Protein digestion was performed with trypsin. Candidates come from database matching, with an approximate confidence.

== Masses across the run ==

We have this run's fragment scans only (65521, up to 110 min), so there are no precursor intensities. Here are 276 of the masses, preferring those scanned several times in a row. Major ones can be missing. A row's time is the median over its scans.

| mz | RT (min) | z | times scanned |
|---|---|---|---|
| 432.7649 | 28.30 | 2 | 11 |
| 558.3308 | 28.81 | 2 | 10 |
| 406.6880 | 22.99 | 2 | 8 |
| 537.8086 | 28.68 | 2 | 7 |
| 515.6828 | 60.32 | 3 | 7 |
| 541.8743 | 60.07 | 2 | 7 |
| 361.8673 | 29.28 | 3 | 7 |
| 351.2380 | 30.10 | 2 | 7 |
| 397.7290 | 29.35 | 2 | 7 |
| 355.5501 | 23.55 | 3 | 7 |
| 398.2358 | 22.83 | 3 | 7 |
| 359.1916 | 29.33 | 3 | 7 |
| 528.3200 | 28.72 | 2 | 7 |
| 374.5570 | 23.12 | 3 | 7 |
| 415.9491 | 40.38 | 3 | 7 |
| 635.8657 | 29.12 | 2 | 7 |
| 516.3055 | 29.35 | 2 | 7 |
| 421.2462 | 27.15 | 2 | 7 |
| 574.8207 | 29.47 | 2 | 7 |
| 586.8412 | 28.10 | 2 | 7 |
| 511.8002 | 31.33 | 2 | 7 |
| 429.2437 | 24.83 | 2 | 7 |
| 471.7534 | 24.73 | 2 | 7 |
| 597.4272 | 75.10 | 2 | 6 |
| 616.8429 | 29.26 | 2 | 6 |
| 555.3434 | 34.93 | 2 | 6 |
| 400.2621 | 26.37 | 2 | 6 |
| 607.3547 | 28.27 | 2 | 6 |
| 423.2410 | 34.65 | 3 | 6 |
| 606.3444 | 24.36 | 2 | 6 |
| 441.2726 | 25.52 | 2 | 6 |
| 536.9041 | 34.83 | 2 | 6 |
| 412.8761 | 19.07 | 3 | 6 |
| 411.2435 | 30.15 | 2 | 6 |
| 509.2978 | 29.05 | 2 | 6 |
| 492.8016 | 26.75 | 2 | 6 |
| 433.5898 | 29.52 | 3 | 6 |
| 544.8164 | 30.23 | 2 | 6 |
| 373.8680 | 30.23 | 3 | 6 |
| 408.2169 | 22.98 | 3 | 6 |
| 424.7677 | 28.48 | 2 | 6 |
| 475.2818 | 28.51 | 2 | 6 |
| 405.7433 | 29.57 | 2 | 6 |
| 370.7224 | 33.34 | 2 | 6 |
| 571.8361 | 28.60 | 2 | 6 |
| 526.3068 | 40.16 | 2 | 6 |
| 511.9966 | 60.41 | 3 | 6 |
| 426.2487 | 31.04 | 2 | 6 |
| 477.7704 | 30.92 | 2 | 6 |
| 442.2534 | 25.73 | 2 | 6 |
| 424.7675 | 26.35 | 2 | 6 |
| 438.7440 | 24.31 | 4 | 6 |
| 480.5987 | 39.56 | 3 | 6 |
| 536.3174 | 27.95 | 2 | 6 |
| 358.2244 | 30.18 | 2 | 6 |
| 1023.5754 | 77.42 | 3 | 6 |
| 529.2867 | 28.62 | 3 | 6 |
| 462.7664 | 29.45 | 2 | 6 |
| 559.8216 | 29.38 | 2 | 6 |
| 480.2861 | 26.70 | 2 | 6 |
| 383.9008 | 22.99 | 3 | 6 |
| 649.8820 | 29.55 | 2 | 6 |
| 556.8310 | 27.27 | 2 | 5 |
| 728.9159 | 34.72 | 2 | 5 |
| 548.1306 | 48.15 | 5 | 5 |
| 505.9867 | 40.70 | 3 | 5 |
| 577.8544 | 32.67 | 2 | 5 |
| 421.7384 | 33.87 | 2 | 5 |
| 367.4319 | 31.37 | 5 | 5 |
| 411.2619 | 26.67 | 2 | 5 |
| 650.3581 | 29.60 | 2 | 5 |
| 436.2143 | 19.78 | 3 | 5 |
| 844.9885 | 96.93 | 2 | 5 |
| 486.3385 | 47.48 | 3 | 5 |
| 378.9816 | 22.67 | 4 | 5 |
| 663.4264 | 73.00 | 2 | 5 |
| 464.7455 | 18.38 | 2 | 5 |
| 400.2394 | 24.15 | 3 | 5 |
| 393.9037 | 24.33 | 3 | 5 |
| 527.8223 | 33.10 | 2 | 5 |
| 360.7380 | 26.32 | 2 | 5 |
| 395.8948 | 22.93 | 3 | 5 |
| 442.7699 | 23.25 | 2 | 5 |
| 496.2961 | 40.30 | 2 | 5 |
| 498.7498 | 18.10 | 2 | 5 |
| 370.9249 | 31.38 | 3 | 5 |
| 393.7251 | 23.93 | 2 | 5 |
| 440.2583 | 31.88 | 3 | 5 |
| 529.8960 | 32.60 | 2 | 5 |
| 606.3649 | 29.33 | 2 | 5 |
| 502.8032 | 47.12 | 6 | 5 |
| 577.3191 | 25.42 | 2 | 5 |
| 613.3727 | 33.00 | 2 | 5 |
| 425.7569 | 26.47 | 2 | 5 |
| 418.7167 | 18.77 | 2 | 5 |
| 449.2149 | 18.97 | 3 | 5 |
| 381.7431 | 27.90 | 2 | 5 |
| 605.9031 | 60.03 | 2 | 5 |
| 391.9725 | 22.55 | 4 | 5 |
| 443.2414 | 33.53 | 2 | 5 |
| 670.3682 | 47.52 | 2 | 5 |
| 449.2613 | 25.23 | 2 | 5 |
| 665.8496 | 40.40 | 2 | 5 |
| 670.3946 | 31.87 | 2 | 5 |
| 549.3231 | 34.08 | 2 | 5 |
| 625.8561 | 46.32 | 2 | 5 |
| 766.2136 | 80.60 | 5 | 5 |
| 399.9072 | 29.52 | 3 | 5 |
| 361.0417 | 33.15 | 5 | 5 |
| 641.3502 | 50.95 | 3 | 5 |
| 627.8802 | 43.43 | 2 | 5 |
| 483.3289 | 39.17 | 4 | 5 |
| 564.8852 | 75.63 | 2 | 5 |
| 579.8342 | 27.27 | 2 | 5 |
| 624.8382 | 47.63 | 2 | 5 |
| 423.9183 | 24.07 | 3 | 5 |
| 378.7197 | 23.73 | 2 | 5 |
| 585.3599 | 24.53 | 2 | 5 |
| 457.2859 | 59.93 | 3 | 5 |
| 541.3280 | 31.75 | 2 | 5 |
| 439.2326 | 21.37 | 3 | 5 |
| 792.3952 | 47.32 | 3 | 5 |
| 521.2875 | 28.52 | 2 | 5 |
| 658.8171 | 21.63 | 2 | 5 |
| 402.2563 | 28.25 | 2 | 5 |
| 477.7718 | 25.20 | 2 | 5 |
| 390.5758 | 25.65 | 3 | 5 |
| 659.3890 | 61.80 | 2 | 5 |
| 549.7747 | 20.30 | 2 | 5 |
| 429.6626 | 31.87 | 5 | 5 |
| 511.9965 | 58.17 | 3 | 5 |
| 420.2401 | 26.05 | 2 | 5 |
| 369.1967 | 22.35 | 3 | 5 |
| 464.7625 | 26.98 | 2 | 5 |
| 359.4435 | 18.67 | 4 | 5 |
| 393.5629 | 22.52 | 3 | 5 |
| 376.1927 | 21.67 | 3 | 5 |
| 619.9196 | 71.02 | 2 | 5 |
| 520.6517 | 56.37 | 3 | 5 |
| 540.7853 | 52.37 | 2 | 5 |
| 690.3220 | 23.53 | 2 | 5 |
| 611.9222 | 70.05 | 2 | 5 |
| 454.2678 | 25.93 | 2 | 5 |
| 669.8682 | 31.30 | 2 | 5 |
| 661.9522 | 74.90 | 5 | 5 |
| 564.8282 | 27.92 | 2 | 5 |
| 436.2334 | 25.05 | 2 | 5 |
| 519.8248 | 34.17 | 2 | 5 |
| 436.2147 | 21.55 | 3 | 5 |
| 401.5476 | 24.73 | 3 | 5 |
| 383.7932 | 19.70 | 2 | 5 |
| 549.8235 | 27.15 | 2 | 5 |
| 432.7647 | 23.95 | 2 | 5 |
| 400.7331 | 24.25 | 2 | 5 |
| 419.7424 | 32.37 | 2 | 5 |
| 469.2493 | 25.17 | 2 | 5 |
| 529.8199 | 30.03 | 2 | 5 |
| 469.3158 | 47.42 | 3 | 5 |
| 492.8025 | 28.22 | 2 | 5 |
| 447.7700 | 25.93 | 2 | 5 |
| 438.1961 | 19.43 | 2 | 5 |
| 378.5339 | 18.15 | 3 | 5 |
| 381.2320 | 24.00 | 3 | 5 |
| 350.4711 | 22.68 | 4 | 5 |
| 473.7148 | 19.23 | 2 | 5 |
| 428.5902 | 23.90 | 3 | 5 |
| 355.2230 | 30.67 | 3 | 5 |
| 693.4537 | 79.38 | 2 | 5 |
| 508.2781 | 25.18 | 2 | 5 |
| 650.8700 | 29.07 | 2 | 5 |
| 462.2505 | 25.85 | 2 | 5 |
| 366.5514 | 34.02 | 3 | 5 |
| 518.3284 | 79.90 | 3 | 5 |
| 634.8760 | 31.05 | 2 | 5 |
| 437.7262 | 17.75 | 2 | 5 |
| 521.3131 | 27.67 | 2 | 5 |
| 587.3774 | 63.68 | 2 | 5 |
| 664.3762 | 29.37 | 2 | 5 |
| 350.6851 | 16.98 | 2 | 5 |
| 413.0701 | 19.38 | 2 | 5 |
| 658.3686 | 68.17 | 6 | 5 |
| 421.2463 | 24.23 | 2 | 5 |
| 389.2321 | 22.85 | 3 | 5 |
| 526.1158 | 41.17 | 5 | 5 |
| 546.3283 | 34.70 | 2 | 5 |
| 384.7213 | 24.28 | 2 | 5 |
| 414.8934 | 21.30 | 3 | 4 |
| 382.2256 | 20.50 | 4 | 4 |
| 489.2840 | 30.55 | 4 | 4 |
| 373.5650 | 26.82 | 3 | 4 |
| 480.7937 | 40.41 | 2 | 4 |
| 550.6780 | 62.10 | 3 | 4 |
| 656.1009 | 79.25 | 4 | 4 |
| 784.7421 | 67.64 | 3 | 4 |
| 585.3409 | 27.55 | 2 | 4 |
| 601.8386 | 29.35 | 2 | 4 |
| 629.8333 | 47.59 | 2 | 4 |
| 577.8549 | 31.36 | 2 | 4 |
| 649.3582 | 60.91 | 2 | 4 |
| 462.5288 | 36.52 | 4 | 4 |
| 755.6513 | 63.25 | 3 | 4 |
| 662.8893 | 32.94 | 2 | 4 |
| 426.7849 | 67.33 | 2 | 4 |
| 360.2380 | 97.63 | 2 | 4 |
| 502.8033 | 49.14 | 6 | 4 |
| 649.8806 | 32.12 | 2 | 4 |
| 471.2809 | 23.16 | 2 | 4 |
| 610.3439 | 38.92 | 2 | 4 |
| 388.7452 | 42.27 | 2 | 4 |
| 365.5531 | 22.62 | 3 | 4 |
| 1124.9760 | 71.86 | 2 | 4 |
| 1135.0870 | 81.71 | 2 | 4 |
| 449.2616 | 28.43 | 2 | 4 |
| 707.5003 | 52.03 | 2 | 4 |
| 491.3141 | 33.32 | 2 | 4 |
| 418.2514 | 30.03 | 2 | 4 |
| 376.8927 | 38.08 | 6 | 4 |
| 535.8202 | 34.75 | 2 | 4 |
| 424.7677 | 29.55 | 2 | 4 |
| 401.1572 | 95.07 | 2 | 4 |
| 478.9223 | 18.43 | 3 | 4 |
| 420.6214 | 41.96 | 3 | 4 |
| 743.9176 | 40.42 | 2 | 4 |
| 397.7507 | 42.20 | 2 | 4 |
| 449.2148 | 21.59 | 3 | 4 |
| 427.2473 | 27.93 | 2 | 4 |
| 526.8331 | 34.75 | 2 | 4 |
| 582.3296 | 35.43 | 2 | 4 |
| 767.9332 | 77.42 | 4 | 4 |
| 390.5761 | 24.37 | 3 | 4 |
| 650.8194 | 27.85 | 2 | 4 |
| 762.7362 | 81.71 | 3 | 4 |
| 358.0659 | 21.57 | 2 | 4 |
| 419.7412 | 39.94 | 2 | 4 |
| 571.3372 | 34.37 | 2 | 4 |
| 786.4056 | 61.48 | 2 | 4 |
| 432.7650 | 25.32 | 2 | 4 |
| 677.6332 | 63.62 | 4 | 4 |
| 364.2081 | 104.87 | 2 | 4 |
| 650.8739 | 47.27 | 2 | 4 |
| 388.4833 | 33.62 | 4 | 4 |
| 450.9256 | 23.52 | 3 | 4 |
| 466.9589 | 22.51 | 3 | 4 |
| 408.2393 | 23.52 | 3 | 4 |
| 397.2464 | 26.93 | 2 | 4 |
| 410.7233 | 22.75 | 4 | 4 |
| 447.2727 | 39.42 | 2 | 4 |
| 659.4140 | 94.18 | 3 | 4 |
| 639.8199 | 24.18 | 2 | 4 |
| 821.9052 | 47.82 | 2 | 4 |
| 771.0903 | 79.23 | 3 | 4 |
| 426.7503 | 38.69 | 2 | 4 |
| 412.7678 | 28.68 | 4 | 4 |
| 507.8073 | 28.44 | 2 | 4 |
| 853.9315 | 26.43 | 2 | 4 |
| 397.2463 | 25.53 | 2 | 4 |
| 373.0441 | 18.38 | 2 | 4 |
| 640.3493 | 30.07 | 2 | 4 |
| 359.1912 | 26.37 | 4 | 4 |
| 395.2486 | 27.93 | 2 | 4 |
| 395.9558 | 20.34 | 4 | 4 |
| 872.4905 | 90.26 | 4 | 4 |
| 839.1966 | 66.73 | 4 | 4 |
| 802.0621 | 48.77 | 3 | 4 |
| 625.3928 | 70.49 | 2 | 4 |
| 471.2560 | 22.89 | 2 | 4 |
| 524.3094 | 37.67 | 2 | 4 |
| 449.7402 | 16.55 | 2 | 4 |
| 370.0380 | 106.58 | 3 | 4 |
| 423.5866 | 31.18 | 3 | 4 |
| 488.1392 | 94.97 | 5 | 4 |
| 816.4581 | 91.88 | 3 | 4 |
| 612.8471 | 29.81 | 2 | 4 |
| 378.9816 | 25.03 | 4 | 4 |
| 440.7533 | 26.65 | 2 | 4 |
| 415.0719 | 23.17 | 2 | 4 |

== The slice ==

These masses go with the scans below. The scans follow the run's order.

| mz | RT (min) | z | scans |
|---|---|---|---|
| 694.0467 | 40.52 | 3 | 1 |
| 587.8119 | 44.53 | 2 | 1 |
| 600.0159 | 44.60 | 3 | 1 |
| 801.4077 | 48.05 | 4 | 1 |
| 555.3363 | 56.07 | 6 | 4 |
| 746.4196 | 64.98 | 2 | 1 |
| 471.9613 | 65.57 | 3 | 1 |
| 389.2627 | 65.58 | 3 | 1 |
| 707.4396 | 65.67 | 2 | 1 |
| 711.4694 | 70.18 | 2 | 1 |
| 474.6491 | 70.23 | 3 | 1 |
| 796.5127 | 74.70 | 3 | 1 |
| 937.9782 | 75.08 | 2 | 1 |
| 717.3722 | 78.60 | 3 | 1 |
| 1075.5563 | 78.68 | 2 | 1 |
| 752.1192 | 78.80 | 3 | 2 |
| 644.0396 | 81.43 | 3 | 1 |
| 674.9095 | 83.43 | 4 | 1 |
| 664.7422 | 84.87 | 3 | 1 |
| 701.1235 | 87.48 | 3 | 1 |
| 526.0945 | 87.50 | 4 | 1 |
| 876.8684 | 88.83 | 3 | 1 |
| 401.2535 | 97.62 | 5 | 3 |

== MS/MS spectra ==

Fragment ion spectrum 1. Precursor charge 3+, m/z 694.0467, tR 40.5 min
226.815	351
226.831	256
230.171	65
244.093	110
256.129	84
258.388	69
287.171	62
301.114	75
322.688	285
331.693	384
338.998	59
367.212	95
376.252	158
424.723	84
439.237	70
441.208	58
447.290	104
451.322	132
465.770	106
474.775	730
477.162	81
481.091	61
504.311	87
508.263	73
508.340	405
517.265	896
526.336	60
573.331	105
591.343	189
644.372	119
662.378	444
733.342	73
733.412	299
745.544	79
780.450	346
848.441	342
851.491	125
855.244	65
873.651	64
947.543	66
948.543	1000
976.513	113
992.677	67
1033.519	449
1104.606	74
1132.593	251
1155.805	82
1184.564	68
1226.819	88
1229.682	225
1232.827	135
Annotated peaks: y1 +K(+304.21) 451.322; y2 +G 508.340; y5 +SGQ 780.450; y6 +A 851.491; y7 +P 948.543; y7 2+ 474.775; b1 +(+304.21)-A 376.252; b2 +A 447.290; b3 +G 504.311; b4 +S 591.343; b5 +A 662.378; b6 +A 733.412; b7 +D 848.441; b8 +Q 976.513; b9 +G 1033.519; b10 +V 1132.593; y7-H2O 2+ 465.770; b4-H2O 573.331; b5-H2O 644.372; internal DQ 244.093; internal PAS 256.129; internal DQG 301.114; internal PASGQ 441.208
First choice: (+304.21)-AAGSAADQGVPASGQGK(+304.21) - almost certain, 99%

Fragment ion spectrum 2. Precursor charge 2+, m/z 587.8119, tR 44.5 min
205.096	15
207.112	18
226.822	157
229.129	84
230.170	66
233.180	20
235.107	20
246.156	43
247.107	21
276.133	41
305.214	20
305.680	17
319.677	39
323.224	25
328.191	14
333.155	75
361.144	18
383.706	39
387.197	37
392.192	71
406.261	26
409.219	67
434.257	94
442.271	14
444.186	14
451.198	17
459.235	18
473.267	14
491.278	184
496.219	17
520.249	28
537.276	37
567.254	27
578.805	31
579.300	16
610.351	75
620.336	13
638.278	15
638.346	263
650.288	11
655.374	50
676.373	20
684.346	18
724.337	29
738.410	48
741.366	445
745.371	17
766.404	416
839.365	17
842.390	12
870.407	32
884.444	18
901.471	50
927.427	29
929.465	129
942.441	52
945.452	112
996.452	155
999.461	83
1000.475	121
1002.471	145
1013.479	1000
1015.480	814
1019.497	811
Annotated peaks: y2 +AR 246.156; y3 +Y 409.219; y4 +Q 537.276; y5 +F 684.346; y6 +G 741.366; b1 +(+304.21)-E 434.257; b2 +G 491.278; b3 +F 638.346; b4 +Q 766.404; b5 +Y 929.465; y2-NH3 229.129; y3-NH3 392.192; y4-NH3 520.249; y6-NH3 724.337; b2-H2O 473.267; b3-H2O 620.336; a1 406.261; a3 610.351; a4 738.410; a5 901.471; precursor-H2O 2+ 578.805; precursor-NH3 2+ 579.300; internal GFQ 333.155; internal GFQY 496.219; whole tag 305.214
First choice: (+304.21)-EGFQYAR - almost certain, 99%

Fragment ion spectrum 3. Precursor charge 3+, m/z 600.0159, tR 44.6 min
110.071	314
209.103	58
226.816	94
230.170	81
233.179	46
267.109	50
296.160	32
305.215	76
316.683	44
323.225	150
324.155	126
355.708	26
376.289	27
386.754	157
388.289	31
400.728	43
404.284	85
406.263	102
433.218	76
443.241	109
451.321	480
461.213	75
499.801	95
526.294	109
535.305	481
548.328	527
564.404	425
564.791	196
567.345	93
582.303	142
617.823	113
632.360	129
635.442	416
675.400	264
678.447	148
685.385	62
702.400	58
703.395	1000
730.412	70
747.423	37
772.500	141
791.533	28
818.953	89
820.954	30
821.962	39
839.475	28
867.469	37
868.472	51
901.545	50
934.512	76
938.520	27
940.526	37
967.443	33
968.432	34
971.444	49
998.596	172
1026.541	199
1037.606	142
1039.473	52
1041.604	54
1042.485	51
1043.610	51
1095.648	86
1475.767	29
Annotated peaks: y1 +K(+304.21) 451.321; y2 +I 564.404; y3 +A 635.442; y4 +H 772.500; y4 2+ 386.754; y5 +E 901.545; y6 +P 998.596; y6 2+ 499.801; y7 +P 1095.648; y7 2+ 548.328; b1 +(+304.21)-T 406.263; b2 +E 535.305; b3 +P 632.360; b4 +A 703.395; b7 +PPE 1026.541; b8 2+ +H 582.303; b9 2+ +A 617.823; b4-H2O 685.385; a4 675.400; internal HA 209.103; internal EH 267.109; internal PPE 324.155; internal PPEH 461.213; Imm-H 110.071; whole tag 305.215
First choice: (+304.21)-TEPAPPEHAIK(+304.21) - almost certain, 99%

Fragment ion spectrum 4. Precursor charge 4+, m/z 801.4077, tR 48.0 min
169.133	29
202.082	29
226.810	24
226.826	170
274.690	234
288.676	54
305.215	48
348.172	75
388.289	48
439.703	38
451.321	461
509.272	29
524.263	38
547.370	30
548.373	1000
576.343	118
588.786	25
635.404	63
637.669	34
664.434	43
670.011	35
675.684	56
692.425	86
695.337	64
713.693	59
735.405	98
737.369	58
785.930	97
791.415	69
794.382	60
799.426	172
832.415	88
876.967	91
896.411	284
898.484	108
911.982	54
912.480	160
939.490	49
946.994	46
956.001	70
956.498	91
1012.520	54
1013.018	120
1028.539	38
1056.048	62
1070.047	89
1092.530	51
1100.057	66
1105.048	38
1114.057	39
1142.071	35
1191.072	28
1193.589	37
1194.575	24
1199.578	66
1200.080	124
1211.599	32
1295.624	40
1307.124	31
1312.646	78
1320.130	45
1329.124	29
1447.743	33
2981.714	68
Annotated peaks: y1 +K(+304.21) 451.321; y2 +P 548.373; y2 2+ 274.690; y3 +S 635.404; y4 +G 692.425; b2 +(+304.21)-RD 576.343; b2 2+ 288.676; b11 2+ 799.426; b14 2+ +PGA 911.982; b16 2+ +SN 1012.520; y14-H2O 2+ 794.382; internal SN 202.082; whole tag 305.215; b16 2+ 13C 1013.018
First choice: (+304.21)-RDVRPPAGWEEPGASNNSGDNGSPK(+304.21) - highly likely, 90%

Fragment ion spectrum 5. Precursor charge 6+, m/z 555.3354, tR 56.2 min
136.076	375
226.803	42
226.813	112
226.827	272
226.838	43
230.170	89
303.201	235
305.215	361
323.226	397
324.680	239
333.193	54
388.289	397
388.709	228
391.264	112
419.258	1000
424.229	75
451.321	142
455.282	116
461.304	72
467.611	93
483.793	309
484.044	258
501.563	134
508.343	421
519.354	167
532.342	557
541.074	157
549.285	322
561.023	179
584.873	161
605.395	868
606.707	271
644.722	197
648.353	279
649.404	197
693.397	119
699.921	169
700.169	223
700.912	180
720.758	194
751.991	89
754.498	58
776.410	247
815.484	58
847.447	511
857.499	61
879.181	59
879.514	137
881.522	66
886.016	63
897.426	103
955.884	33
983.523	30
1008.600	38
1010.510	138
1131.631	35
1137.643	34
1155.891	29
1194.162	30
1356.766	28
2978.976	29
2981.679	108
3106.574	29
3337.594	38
Annotated peaks: none made
First choice: unassigned

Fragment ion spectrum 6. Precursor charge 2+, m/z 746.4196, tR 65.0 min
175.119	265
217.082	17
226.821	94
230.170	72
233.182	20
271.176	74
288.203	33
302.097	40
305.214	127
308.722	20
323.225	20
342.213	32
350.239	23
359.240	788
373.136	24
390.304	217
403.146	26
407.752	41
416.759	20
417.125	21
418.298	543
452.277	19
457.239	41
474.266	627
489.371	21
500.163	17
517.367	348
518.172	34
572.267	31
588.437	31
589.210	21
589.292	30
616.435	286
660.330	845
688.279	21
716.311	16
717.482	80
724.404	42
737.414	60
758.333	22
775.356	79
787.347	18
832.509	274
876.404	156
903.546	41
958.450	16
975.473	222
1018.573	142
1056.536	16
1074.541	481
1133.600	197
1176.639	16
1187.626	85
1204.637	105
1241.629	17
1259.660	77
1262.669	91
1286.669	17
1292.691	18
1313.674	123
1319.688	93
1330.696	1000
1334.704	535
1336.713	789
Annotated peaks: y1 +R 175.119; y2 +L 288.203; y3 +A 359.240; y4 +D 474.266; y5 +D 589.292; y6 +A 660.330; y7 +D 775.356; y8 +T 876.404; y9 +V 975.473; y10 +V 1074.541; b1 +(+304.21)-I 418.298; b2 +V 517.367; b3 +V 616.435; b4 +T 717.482; b5 +D 832.509; b6 +A 903.546; b7 +D 1018.573; b8 +D 1133.600; b9 +A 1204.637; y2-NH3 271.176; y3-NH3 342.213; y4-NH3 457.239; y5-NH3 572.267; y7-NH3 758.333; y9-NH3 958.450; y10-H2O 1056.536; a1 390.304; a2 489.371; a3 588.437; a9 1176.639; precursor-H2O 2+ 737.414; internal TD 217.082; internal DAD 302.097; internal ADDA 373.136; internal TDAD 403.146; internal DADD 417.125; whole tag 305.214
First choice: (+304.21)-IVVTDADDALR - almost certain, 99%

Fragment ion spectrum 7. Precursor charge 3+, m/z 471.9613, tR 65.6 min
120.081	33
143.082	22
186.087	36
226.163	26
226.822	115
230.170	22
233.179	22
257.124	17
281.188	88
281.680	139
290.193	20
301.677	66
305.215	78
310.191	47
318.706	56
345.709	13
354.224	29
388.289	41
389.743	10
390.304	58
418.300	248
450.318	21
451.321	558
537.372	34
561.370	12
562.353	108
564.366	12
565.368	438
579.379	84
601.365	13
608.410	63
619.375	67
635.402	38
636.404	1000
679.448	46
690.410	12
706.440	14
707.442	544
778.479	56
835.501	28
Annotated peaks: y1 +K(+304.21) 451.321; y1 2+ 226.163; y2 +Q 579.379; y2 2+ 290.193; y3 2+ +G 318.706; y4 2+ +A 354.224; y5 2+ +A 389.743; b1 +(+304.21)-L 418.300; b2 +F 565.368; b3 +A 636.404; b4 +A 707.442; b5 +A 778.479; b6 +G 835.501; y2-H2O 561.370; y2-NH3 562.353; y2-NH3 2+ 281.680; y3-NH3 619.375; y3-NH3 2+ 310.191; y4-NH3 690.410; y4-NH3 2+ 345.709; a1 390.304; a2 537.372; a3 608.410; a4 679.448; internal AA 143.082; internal GQ 186.087; internal AGQ 257.124; Imm-F 120.081; whole tag 305.215
First choice: (+304.21)-LFAAAGQK(+304.21) - almost certain, 99%

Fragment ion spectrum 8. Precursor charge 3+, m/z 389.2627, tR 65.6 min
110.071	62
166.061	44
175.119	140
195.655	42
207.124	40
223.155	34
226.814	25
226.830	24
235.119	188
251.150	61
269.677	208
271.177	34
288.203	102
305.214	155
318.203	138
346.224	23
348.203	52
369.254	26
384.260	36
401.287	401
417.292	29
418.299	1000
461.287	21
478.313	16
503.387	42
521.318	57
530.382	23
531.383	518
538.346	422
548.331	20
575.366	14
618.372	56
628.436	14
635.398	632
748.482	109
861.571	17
Annotated peaks: y1 +R 175.119; y2 +I 288.203; y3 +L 401.287; y4 +H 538.346; y4 2+ 269.677; y5 +P 635.398; y5 2+ 318.203; y6 +I 748.482; b1 +(+304.21)-I 418.299; b2 +I 531.383; b3 +P 628.436; y2-NH3 271.177; y3-NH3 384.260; y4-NH3 521.318; y5-NH3 618.372; a2 503.387; internal PH-CO 207.124; internal HL-CO 223.155; internal PH 235.119; internal HL 251.150; internal IPH 348.203; internal IPHL 461.287; Imm-H 110.071; whole tag 305.214
First choice: (+304.21)-IIPHLIR - highly likely, 95%

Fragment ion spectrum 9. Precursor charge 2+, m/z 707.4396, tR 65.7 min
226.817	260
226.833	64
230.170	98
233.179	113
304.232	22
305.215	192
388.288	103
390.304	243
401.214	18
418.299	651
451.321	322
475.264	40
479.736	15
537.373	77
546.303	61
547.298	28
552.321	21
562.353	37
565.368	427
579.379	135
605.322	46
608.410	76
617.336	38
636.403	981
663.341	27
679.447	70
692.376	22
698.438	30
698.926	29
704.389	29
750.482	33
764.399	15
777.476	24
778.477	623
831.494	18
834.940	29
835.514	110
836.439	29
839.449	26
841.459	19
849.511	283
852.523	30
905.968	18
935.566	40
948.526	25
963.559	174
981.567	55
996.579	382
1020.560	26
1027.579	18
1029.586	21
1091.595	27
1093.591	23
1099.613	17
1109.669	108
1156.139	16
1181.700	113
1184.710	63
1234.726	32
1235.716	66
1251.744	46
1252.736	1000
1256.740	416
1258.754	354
Same neutral mass as scan 7, in a different charge state and at about the same time. Recurring here: scan 7's b1, b2, b3, b5, y1 and y2.
Annotated peaks: y1 +K(+304.21) 451.321; y2 +Q 579.379; y6 849.511; y7 +F 996.579; b1 +(+304.21)-L 418.299; b2 +F 565.368; b3 +A 636.403; b5 +AA 778.477; b7 +GQ 963.559; y2-NH3 562.353; a1 390.304; a2 537.373; a3 608.410; a5 750.482; a7 935.566; precursor-H2O 2+ 698.438; precursor-NH3 2+ 698.926; whole tag 305.215
First choice: (+304.21)-LFAAAGQK(+304.21) - almost certain, 99%

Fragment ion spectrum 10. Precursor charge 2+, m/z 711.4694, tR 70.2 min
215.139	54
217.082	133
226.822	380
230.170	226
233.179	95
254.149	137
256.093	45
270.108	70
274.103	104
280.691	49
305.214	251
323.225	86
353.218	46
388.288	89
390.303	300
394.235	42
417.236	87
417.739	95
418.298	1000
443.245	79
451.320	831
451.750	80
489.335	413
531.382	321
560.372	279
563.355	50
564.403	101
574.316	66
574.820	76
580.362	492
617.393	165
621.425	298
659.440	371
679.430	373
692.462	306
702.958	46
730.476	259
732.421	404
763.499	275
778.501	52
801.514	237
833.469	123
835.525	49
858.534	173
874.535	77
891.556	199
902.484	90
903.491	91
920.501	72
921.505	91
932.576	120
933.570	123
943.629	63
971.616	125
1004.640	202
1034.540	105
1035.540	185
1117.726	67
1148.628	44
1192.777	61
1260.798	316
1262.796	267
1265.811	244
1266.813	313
Annotated peaks: y1 +K(+304.21) 451.320; y2 +L 564.403; y3 +G 621.425; y4 +A 692.462; y5 +A 763.499; y6 +Q 891.556; y7 +I 1004.640; b1 +(+304.21)-L 418.298; b2 +I 531.382; b3 +Q 659.440; b4 +A 730.476; b5 +A 801.514; b6 +G 858.534; b7 +L 971.616; y6-NH3 874.535; a1 390.303; a7 943.629; precursor-NH3 2+ 702.958; whole tag 305.214
First choice: (+304.21)-LIQAAGLK(+304.21) - almost certain, 99%
Probable second peptide in the scan: (+304.21)-IAAGDTSNLGDTSTLADPGVVEK(+304.21) [z=4] - b2 489.335; b3 560.372; y2 580.362; b4 617.393; y3 679.430; b5 732.421; y4 778.501; b6 833.469; y5 835.525; b7 920.501; y6 932.576; b8 1034.540

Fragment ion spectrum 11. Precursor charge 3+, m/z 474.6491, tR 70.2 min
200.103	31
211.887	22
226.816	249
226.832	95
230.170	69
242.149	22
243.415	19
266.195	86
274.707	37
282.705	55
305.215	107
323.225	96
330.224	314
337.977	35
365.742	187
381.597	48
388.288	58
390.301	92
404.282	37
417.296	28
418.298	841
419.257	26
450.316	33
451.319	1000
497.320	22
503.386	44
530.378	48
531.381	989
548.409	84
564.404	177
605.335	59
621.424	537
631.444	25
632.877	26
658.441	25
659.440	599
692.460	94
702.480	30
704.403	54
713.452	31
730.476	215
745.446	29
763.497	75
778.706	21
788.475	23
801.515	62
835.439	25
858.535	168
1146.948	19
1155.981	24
Same neutral mass as scan 10, in a different charge state and at about the same time. Recurring here: scan 10's b4, b5, b6, y1, y2, y3, y4 and y5.
Annotated peaks: y1 +K(+304.21) 451.319; y2 +L 564.404; y2 2+ 282.705; y3 +G 621.424; y4 +A 692.460; y5 +A 763.497; b1 +(+304.21)-L 418.298; b2 +I 531.381; b3 +Q 659.440; b4 +A 730.476; b5 +A 801.515; b6 +G 858.535; b4-NH3 713.452; a1 390.301; a2 503.386; a3 631.444; a4 702.480; internal QA 200.103; internal IQ 242.149; whole tag 305.215
First choice: (+304.21)-LIQAAGLK(+304.21) - almost certain, 99%

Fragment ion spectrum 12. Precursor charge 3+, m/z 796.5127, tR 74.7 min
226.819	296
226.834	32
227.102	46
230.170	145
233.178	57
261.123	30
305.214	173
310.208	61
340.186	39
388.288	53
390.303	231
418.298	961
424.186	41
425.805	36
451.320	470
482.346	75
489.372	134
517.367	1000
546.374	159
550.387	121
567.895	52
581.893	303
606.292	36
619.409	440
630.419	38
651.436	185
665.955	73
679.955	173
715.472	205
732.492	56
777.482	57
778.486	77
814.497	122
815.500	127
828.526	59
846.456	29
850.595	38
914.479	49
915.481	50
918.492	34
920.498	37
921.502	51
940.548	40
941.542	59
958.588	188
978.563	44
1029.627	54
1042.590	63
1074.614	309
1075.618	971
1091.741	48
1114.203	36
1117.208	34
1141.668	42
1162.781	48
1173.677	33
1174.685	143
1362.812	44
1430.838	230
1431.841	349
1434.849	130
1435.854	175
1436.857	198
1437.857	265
Annotated peaks: y1 +K(+304.21) 451.320; y3 +PA 619.409; y3 2+ 310.208; y4 +L 732.492; y6 +PE 958.588; y7 +A 1029.627; b1 +(+304.21)-I 418.298; b2 +K(+304.21) 850.595; b2 2+ 425.805; b3 2+ +L 482.346; b4 +Q 1091.741; b4 2+ 546.374; b5 +A 1162.781; b5 2+ 581.893; b6 2+ +P 630.419; b7 2+ +V 679.955; b8 2+ +A 715.472; b10 2+ +PE 828.526; a1 390.303; internal PEL 340.186; whole tag 305.214
First choice: (+304.21)-IK(+304.21)LQAPVAPELPAK(+304.21) - almost certain, 99%
Probable second peptide in the scan: (+304.21)-LVPYYTVK(+304.21) [z=2] - b2 517.367; y2 550.387; y3 651.436; b4 777.482; y4 814.497; b5 940.548; y6 1074.614; y7 1173.677

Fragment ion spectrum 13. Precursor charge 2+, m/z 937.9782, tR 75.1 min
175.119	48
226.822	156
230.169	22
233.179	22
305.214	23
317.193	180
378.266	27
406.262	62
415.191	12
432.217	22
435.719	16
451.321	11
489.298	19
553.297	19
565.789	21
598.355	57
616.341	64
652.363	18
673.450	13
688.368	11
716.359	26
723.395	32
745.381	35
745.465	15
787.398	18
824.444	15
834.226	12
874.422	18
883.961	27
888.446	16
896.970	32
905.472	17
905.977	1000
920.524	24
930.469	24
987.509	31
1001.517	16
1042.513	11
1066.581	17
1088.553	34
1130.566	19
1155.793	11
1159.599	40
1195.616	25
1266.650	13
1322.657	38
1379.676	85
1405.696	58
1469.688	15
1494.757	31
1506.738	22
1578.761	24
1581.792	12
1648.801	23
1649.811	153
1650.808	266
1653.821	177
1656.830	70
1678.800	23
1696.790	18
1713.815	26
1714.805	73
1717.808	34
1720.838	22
Annotated peaks: y1 +R 175.119; y3 +AA 317.193; y4 +D 432.217; y6 +AI 616.341; y7 +E 745.381; y8 +E 874.422; y9 +L 987.509; y10 +T 1088.553; y11 +A 1159.599; y12 +Y 1322.657; y13 +M(+15.99) 1469.688; b1 +(+304.21)-T 406.262; b2 +M(+15.99) 553.297; b3 +Y 716.359; b4 +A 787.398; b5 +T 888.446; b6 +L 1001.517; b7 +E 1130.566; y4-NH3 415.191; y13-CH4SO 1405.696; b2-CH4SO 489.298; b3-CH4SO 652.363; b4-CH4SO 723.395; b5-CH4SO 824.444; b8-CH4SO 1195.616; b9-CH4SO 1266.650; b11-CH4SO 1494.757; a1 378.266; a3 688.368; precursor-CH4SO 2+ 905.977; whole tag 305.214
First choice: (+304.21)-TM(+15.99)YATLEEAIDAAR - almost certain, 99%

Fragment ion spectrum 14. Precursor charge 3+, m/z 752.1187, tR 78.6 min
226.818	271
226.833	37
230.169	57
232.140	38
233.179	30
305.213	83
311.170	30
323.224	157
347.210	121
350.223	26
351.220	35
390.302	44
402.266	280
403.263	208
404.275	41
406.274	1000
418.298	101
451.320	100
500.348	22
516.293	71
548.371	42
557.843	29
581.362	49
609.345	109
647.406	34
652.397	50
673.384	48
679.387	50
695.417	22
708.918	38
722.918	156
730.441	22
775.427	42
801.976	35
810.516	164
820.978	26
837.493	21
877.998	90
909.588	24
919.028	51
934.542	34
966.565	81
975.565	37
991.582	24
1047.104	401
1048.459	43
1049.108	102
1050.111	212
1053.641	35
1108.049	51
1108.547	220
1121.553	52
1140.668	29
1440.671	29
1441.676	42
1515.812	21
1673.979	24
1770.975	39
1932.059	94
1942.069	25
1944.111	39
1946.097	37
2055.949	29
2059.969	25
Annotated peaks: none made
First choice: no peptide assigned

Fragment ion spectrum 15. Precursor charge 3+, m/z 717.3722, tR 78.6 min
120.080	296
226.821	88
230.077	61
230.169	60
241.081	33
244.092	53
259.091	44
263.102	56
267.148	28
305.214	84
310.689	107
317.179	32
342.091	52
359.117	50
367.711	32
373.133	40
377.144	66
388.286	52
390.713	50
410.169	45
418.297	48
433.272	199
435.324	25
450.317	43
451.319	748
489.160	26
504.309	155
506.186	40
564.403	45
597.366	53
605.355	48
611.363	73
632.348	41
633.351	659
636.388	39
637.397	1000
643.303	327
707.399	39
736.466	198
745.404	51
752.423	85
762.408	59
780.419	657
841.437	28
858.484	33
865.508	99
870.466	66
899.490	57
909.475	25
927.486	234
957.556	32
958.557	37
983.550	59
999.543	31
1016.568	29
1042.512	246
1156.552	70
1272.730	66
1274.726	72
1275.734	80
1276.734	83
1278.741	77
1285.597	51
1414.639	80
Annotated peaks: y1 +K(+304.21) 451.319; y2 +W 637.397; y3 +V 736.466; y4 +E 865.508; b1 +(+304.21)-Q 433.272; b2 +A 504.309; b3 +E 633.351; b4 +F 780.419; b5 +F 927.486; b6 +D 1042.512; b7 +N 1156.552; b8 +E 1285.597; b9 +E 1414.639; y2-NH3 2+ 310.689; b4-H2O 762.408; b5-H2O 909.475; a3 605.355; a4 752.423; a5 899.490; internal DN 230.077; internal EE-H2O 241.081; internal NE 244.092; internal EE 259.091; internal FD 263.102; internal DNE 359.117; internal NEE 373.133; internal FDN 377.144; internal FFD 410.169; internal FDNE 506.186; Imm-F 120.080; whole tag 305.214
First choice: (+304.21)-QAEFFDNEEVWK(+304.21) - almost certain, 99%

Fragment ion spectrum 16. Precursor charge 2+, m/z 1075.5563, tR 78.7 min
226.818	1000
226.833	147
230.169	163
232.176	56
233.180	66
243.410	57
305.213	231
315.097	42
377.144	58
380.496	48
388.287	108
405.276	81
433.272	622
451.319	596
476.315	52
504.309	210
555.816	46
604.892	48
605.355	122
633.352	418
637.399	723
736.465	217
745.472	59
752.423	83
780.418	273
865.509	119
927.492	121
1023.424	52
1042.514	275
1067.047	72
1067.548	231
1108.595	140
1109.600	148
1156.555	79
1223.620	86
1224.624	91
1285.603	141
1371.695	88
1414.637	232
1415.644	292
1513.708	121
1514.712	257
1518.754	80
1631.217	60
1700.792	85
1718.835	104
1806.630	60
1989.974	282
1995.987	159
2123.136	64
The same neutral mass as scan 15, at another charge and at about the same time. Recurring here: that scan's b6, b7, b8, b9, y1, y2, y3 and y4.
Annotated peaks: y1 +K(+304.21) 451.319; y2 +W 637.399; y3 +V 736.465; y4 +E 865.509; y6 +NE 1108.595; y7 +D 1223.620; b1 +(+304.21)-Q 433.272; b2 +A 504.309; b3 +E 633.352; b4 +F 780.418; b5 +F 927.492; b6 +D 1042.514; b7 +N 1156.555; b8 +E 1285.603; b9 +E 1414.637; b10 +V 1513.708; a1 405.276; a2 476.315; a3 605.355; a4 752.423; precursor-NH3 2+ 1067.047; internal FDN 377.144; whole tag 305.213; y6 13C 1109.600; y7 13C 1224.624; b9 13C 1415.644
First choice: (+304.21)-QAEFFDNEEVWK(+304.21) - almost certain, 99%

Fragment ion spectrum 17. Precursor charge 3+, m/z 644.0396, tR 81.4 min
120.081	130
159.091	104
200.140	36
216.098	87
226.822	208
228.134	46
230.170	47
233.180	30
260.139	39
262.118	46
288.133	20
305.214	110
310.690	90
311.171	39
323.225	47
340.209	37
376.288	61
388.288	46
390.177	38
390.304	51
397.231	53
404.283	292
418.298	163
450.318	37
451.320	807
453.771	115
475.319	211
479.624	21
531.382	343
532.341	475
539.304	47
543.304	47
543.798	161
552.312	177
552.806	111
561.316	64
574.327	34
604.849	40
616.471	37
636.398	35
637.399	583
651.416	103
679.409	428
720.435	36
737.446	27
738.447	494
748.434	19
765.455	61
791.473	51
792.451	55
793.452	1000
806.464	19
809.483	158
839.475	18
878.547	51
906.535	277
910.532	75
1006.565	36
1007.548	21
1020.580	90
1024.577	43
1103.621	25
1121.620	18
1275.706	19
Annotated peaks: y1 +K(+304.21) 451.320; y2 +W 637.399; y3 +T 738.447; y4 +A 809.483; y5 +T 910.532; y6 +N 1024.577; b1 +(+304.21)-V 404.283; b2 +A 475.319; b3 +G 532.341; b4 +F 679.409; b5 +N 793.452; b6 +L 906.535; b7 +N 1020.580; b8 +T 1121.620; y2-NH3 2+ 310.690; y3-H2O 720.435; y4-H2O 791.473; y4-NH3 792.451; y6-H2O 1006.565; y6-NH3 1007.548; b8-H2O 1103.621; b10-H2O 1275.706; a1 376.288; a4 651.416; a5 765.455; a6 878.547; internal NL-CO 200.140; internal NT 216.098; internal NL 228.134; internal TW-CO 260.139; internal FN 262.118; internal TW 288.133; internal AGFN 390.177; Imm-F 120.081; Imm-W 159.091; whole tag 305.214
First choice: (+304.21)-VAGFNLNTATWK(+304.21) - almost certain, 99%

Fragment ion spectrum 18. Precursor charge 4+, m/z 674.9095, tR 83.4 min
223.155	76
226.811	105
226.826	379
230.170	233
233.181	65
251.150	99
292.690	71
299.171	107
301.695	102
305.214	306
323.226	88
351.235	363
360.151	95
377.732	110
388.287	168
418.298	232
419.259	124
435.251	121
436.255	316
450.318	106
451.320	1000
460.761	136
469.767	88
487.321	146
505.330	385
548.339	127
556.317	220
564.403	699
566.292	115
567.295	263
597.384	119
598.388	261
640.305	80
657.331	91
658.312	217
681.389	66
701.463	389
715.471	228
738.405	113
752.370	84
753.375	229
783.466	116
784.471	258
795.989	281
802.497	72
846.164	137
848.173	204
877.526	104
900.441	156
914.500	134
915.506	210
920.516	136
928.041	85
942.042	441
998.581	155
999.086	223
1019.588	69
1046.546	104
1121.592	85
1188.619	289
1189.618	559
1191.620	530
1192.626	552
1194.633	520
Annotated peaks: y1 +K(+304.21) 451.320; y2 +L 564.403; y3 +H 701.463; y3 2+ 351.235; b1 +(+304.21)-L 418.298; b2 +S 505.330; b4 +PL 715.471; b5 +S 802.497; b9 2+ 795.989; b10 2+ +Y 877.526; b11 2+ +E 942.042; b12 2+ +I 998.581; b2-H2O 487.321; whole tag 305.214; b12 2+ 13C 999.086
First choice: (+304.21)-LSPLSQLK(+304.21)DYEIHLK(+304.21) - almost certain, 99%

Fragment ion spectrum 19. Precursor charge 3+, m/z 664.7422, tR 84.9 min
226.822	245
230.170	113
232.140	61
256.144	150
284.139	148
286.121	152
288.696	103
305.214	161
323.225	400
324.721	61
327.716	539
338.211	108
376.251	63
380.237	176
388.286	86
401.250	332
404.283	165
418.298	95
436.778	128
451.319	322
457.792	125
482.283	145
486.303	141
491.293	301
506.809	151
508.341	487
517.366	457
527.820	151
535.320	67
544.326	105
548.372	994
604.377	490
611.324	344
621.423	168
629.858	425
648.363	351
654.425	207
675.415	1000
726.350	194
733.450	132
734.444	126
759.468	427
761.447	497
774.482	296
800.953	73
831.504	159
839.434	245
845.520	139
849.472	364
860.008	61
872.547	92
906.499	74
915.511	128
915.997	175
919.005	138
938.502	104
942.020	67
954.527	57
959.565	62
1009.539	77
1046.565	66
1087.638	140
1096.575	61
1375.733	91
Annotated peaks: y1 +K(+304.21) 451.319; y2 +G 508.341; y3 +I 621.423; b1 +(+304.21)-L 418.298; b2 +V 517.366; b3 +H 654.425; b3 2+ 327.716; b4 2+ +F 401.250; b5 2+ +L 457.792; b6 2+ +G 486.303; b9 2+ +TAD 629.858; b7-H2O 2+ 527.820; whole tag 305.214
First choice: (+304.21)-LVHFLGTADLIGK(+304.21) - almost certain, 99%

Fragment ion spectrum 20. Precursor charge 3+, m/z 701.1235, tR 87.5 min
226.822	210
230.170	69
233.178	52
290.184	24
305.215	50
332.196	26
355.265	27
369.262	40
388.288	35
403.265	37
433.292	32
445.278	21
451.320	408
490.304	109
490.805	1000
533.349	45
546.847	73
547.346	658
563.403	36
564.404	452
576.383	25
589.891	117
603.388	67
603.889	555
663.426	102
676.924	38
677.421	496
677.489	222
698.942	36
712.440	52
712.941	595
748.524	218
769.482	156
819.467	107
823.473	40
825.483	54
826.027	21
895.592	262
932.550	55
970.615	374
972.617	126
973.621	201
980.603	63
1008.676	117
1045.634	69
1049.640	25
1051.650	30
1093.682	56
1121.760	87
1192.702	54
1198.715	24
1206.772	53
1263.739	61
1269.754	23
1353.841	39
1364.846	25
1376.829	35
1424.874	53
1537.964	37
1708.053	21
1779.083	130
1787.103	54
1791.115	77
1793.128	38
Annotated peaks: y1 +K(+304.21) 451.320; y2 +L 564.404; y3 +I 677.489; y4 +A 748.524; y5 +F 895.592; y6 +I 1008.676; y7 +I 1121.760; y9 +QD 1364.846; b1 2+ +(+304.21)-K(+304.21) 369.262; b2 2+ +Q 433.292; b3 +D 980.603; b3 2+ 490.805; b4 +I 1093.682; b4 2+ 547.346; b5 +I 1206.772; b5 2+ 603.889; b6 +F 1353.841; b6 2+ 677.421; b7 +A 1424.874; b7 2+ 712.941; b8 +I 1537.964; b8 2+ 769.482; b9 2+ +L 826.027; internal IFA 332.196; internal IIFA 445.278; whole tag 305.215
First choice: (+304.21)-K(+304.21)QDIIFAILK(+304.21) - almost certain, 99%

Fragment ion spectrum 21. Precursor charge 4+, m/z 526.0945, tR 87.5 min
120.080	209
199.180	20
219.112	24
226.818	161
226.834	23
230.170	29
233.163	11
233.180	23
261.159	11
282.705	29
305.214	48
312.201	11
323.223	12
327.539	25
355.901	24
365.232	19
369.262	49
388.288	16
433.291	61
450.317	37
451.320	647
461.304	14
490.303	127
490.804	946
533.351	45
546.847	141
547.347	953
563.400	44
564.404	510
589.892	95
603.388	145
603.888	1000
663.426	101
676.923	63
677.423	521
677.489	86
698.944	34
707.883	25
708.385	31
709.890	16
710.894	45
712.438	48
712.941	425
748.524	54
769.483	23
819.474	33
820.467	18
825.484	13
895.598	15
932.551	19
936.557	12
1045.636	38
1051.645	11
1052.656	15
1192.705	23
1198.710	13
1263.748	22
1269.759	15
The same neutral mass as scan 20, in a different charge state and at about the same time. Recurring here: that scan's b6 2+, b7 2+, b8 2+, y1, y2, y3, y4 and y5.
Annotated peaks: y1 +K(+304.21) 451.320; y2 +L 564.404; y2 2+ 282.705; y3 +I 677.489; y4 +A 748.524; y5 +F 895.598; b1 2+ +(+304.21)-K(+304.21) 369.262; b2 2+ +Q 433.291; b3 2+ +D 490.804; b4 2+ +I 547.347; b5 2+ +I 603.888; b6 2+ +F 677.423; b7 2+ +A 712.941; b8 2+ +I 769.483; internal FA 219.112; internal IF-CO 233.163; internal IF 261.159; Imm-F 120.080; whole tag 305.214
First choice: (+304.21)-K(+304.21)QDIIFAILK(+304.21) - almost certain, 99%

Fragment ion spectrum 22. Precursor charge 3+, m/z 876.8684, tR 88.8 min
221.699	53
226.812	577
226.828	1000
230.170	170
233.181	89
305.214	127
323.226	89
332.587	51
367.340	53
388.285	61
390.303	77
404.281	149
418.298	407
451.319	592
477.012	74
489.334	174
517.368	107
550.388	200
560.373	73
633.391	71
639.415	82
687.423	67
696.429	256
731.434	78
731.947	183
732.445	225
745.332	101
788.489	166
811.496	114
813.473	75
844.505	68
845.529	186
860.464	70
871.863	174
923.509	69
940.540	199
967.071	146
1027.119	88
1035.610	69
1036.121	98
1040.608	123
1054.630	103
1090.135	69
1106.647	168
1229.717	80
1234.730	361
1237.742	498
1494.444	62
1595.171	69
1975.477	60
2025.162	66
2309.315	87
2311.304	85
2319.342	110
Annotated peaks: y1 +K(+304.21) 451.319; y2 +V 550.388; y4 +NF 811.496; y5 +E 940.540; y8 +ALL 1237.742; b1 +(+304.21)-L 418.298; b2 +A 489.334; b3 +A 560.373; b5 +GN 731.434; b8 2+ +LK(+304.21)D 696.429; b9 2+ +A 731.947; b10 2+ +L 788.489; y5-NH3 923.509; y6-H2O 1035.610; b8-H2O 2+ 687.423; a1 390.303; whole tag 305.214; b9 2+ 13C 732.445
First choice: (+304.21)-LAAGNLK(+304.21)DALLENFVK(+304.21) - almost certain, 99%

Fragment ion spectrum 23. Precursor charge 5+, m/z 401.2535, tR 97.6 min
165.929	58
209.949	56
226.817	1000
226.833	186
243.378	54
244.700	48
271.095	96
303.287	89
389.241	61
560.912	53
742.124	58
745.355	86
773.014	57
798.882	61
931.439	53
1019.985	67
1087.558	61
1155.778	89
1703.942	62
Annotated peaks: none made
First choice: unknown

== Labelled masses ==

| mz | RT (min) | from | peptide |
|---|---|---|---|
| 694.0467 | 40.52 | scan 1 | (+304.21)-AAGSAADQGVPASGQGK(+304.21) |
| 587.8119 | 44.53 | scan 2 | (+304.21)-EGFQYAR |
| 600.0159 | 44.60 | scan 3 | (+304.21)-TEPAPPEHAIK(+304.21) |
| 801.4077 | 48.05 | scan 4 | (+304.21)-RDVRPPAGWEEPGASNNSGDNGSPK(+304.21) |
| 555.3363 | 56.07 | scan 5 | unlabelled |
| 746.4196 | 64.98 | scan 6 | (+304.21)-IVVTDADDALR |
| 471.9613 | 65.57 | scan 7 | (+304.21)-LFAAAGQK(+304.21) |
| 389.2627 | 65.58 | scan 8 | (+304.21)-IIPHLIR |
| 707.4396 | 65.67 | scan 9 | (+304.21)-LFAAAGQK(+304.21) |
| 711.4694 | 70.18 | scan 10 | (+304.21)-LIQAAGLK(+304.21) |
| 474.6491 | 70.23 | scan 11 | (+304.21)-LIQAAGLK(+304.21) |
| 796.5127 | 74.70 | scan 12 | (+304.21)-IK(+304.21)LQAPVAPELPAK(+304.21) |
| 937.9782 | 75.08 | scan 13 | (+304.21)-TM(+15.99)YATLEEAIDAAR |
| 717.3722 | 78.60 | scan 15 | (+304.21)-QAEFFDNEEVWK(+304.21) |
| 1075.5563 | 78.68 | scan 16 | (+304.21)-QAEFFDNEEVWK(+304.21) |
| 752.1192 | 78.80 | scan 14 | unlabelled |
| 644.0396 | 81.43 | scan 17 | (+304.21)-VAGFNLNTATWK(+304.21) |
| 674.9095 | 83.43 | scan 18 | (+304.21)-LSPLSQLK(+304.21)DYEIHLK(+304.21) |
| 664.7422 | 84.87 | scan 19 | (+304.21)-LVHFLGTADLIGK(+304.21) |
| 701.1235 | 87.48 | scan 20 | (+304.21)-K(+304.21)QDIIFAILK(+304.21) |
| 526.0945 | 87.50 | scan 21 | (+304.21)-K(+304.21)QDIIFAILK(+304.21) |
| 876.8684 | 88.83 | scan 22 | (+304.21)-LAAGNLK(+304.21)DALLENFVK(+304.21) |
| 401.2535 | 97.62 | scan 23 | unlabelled |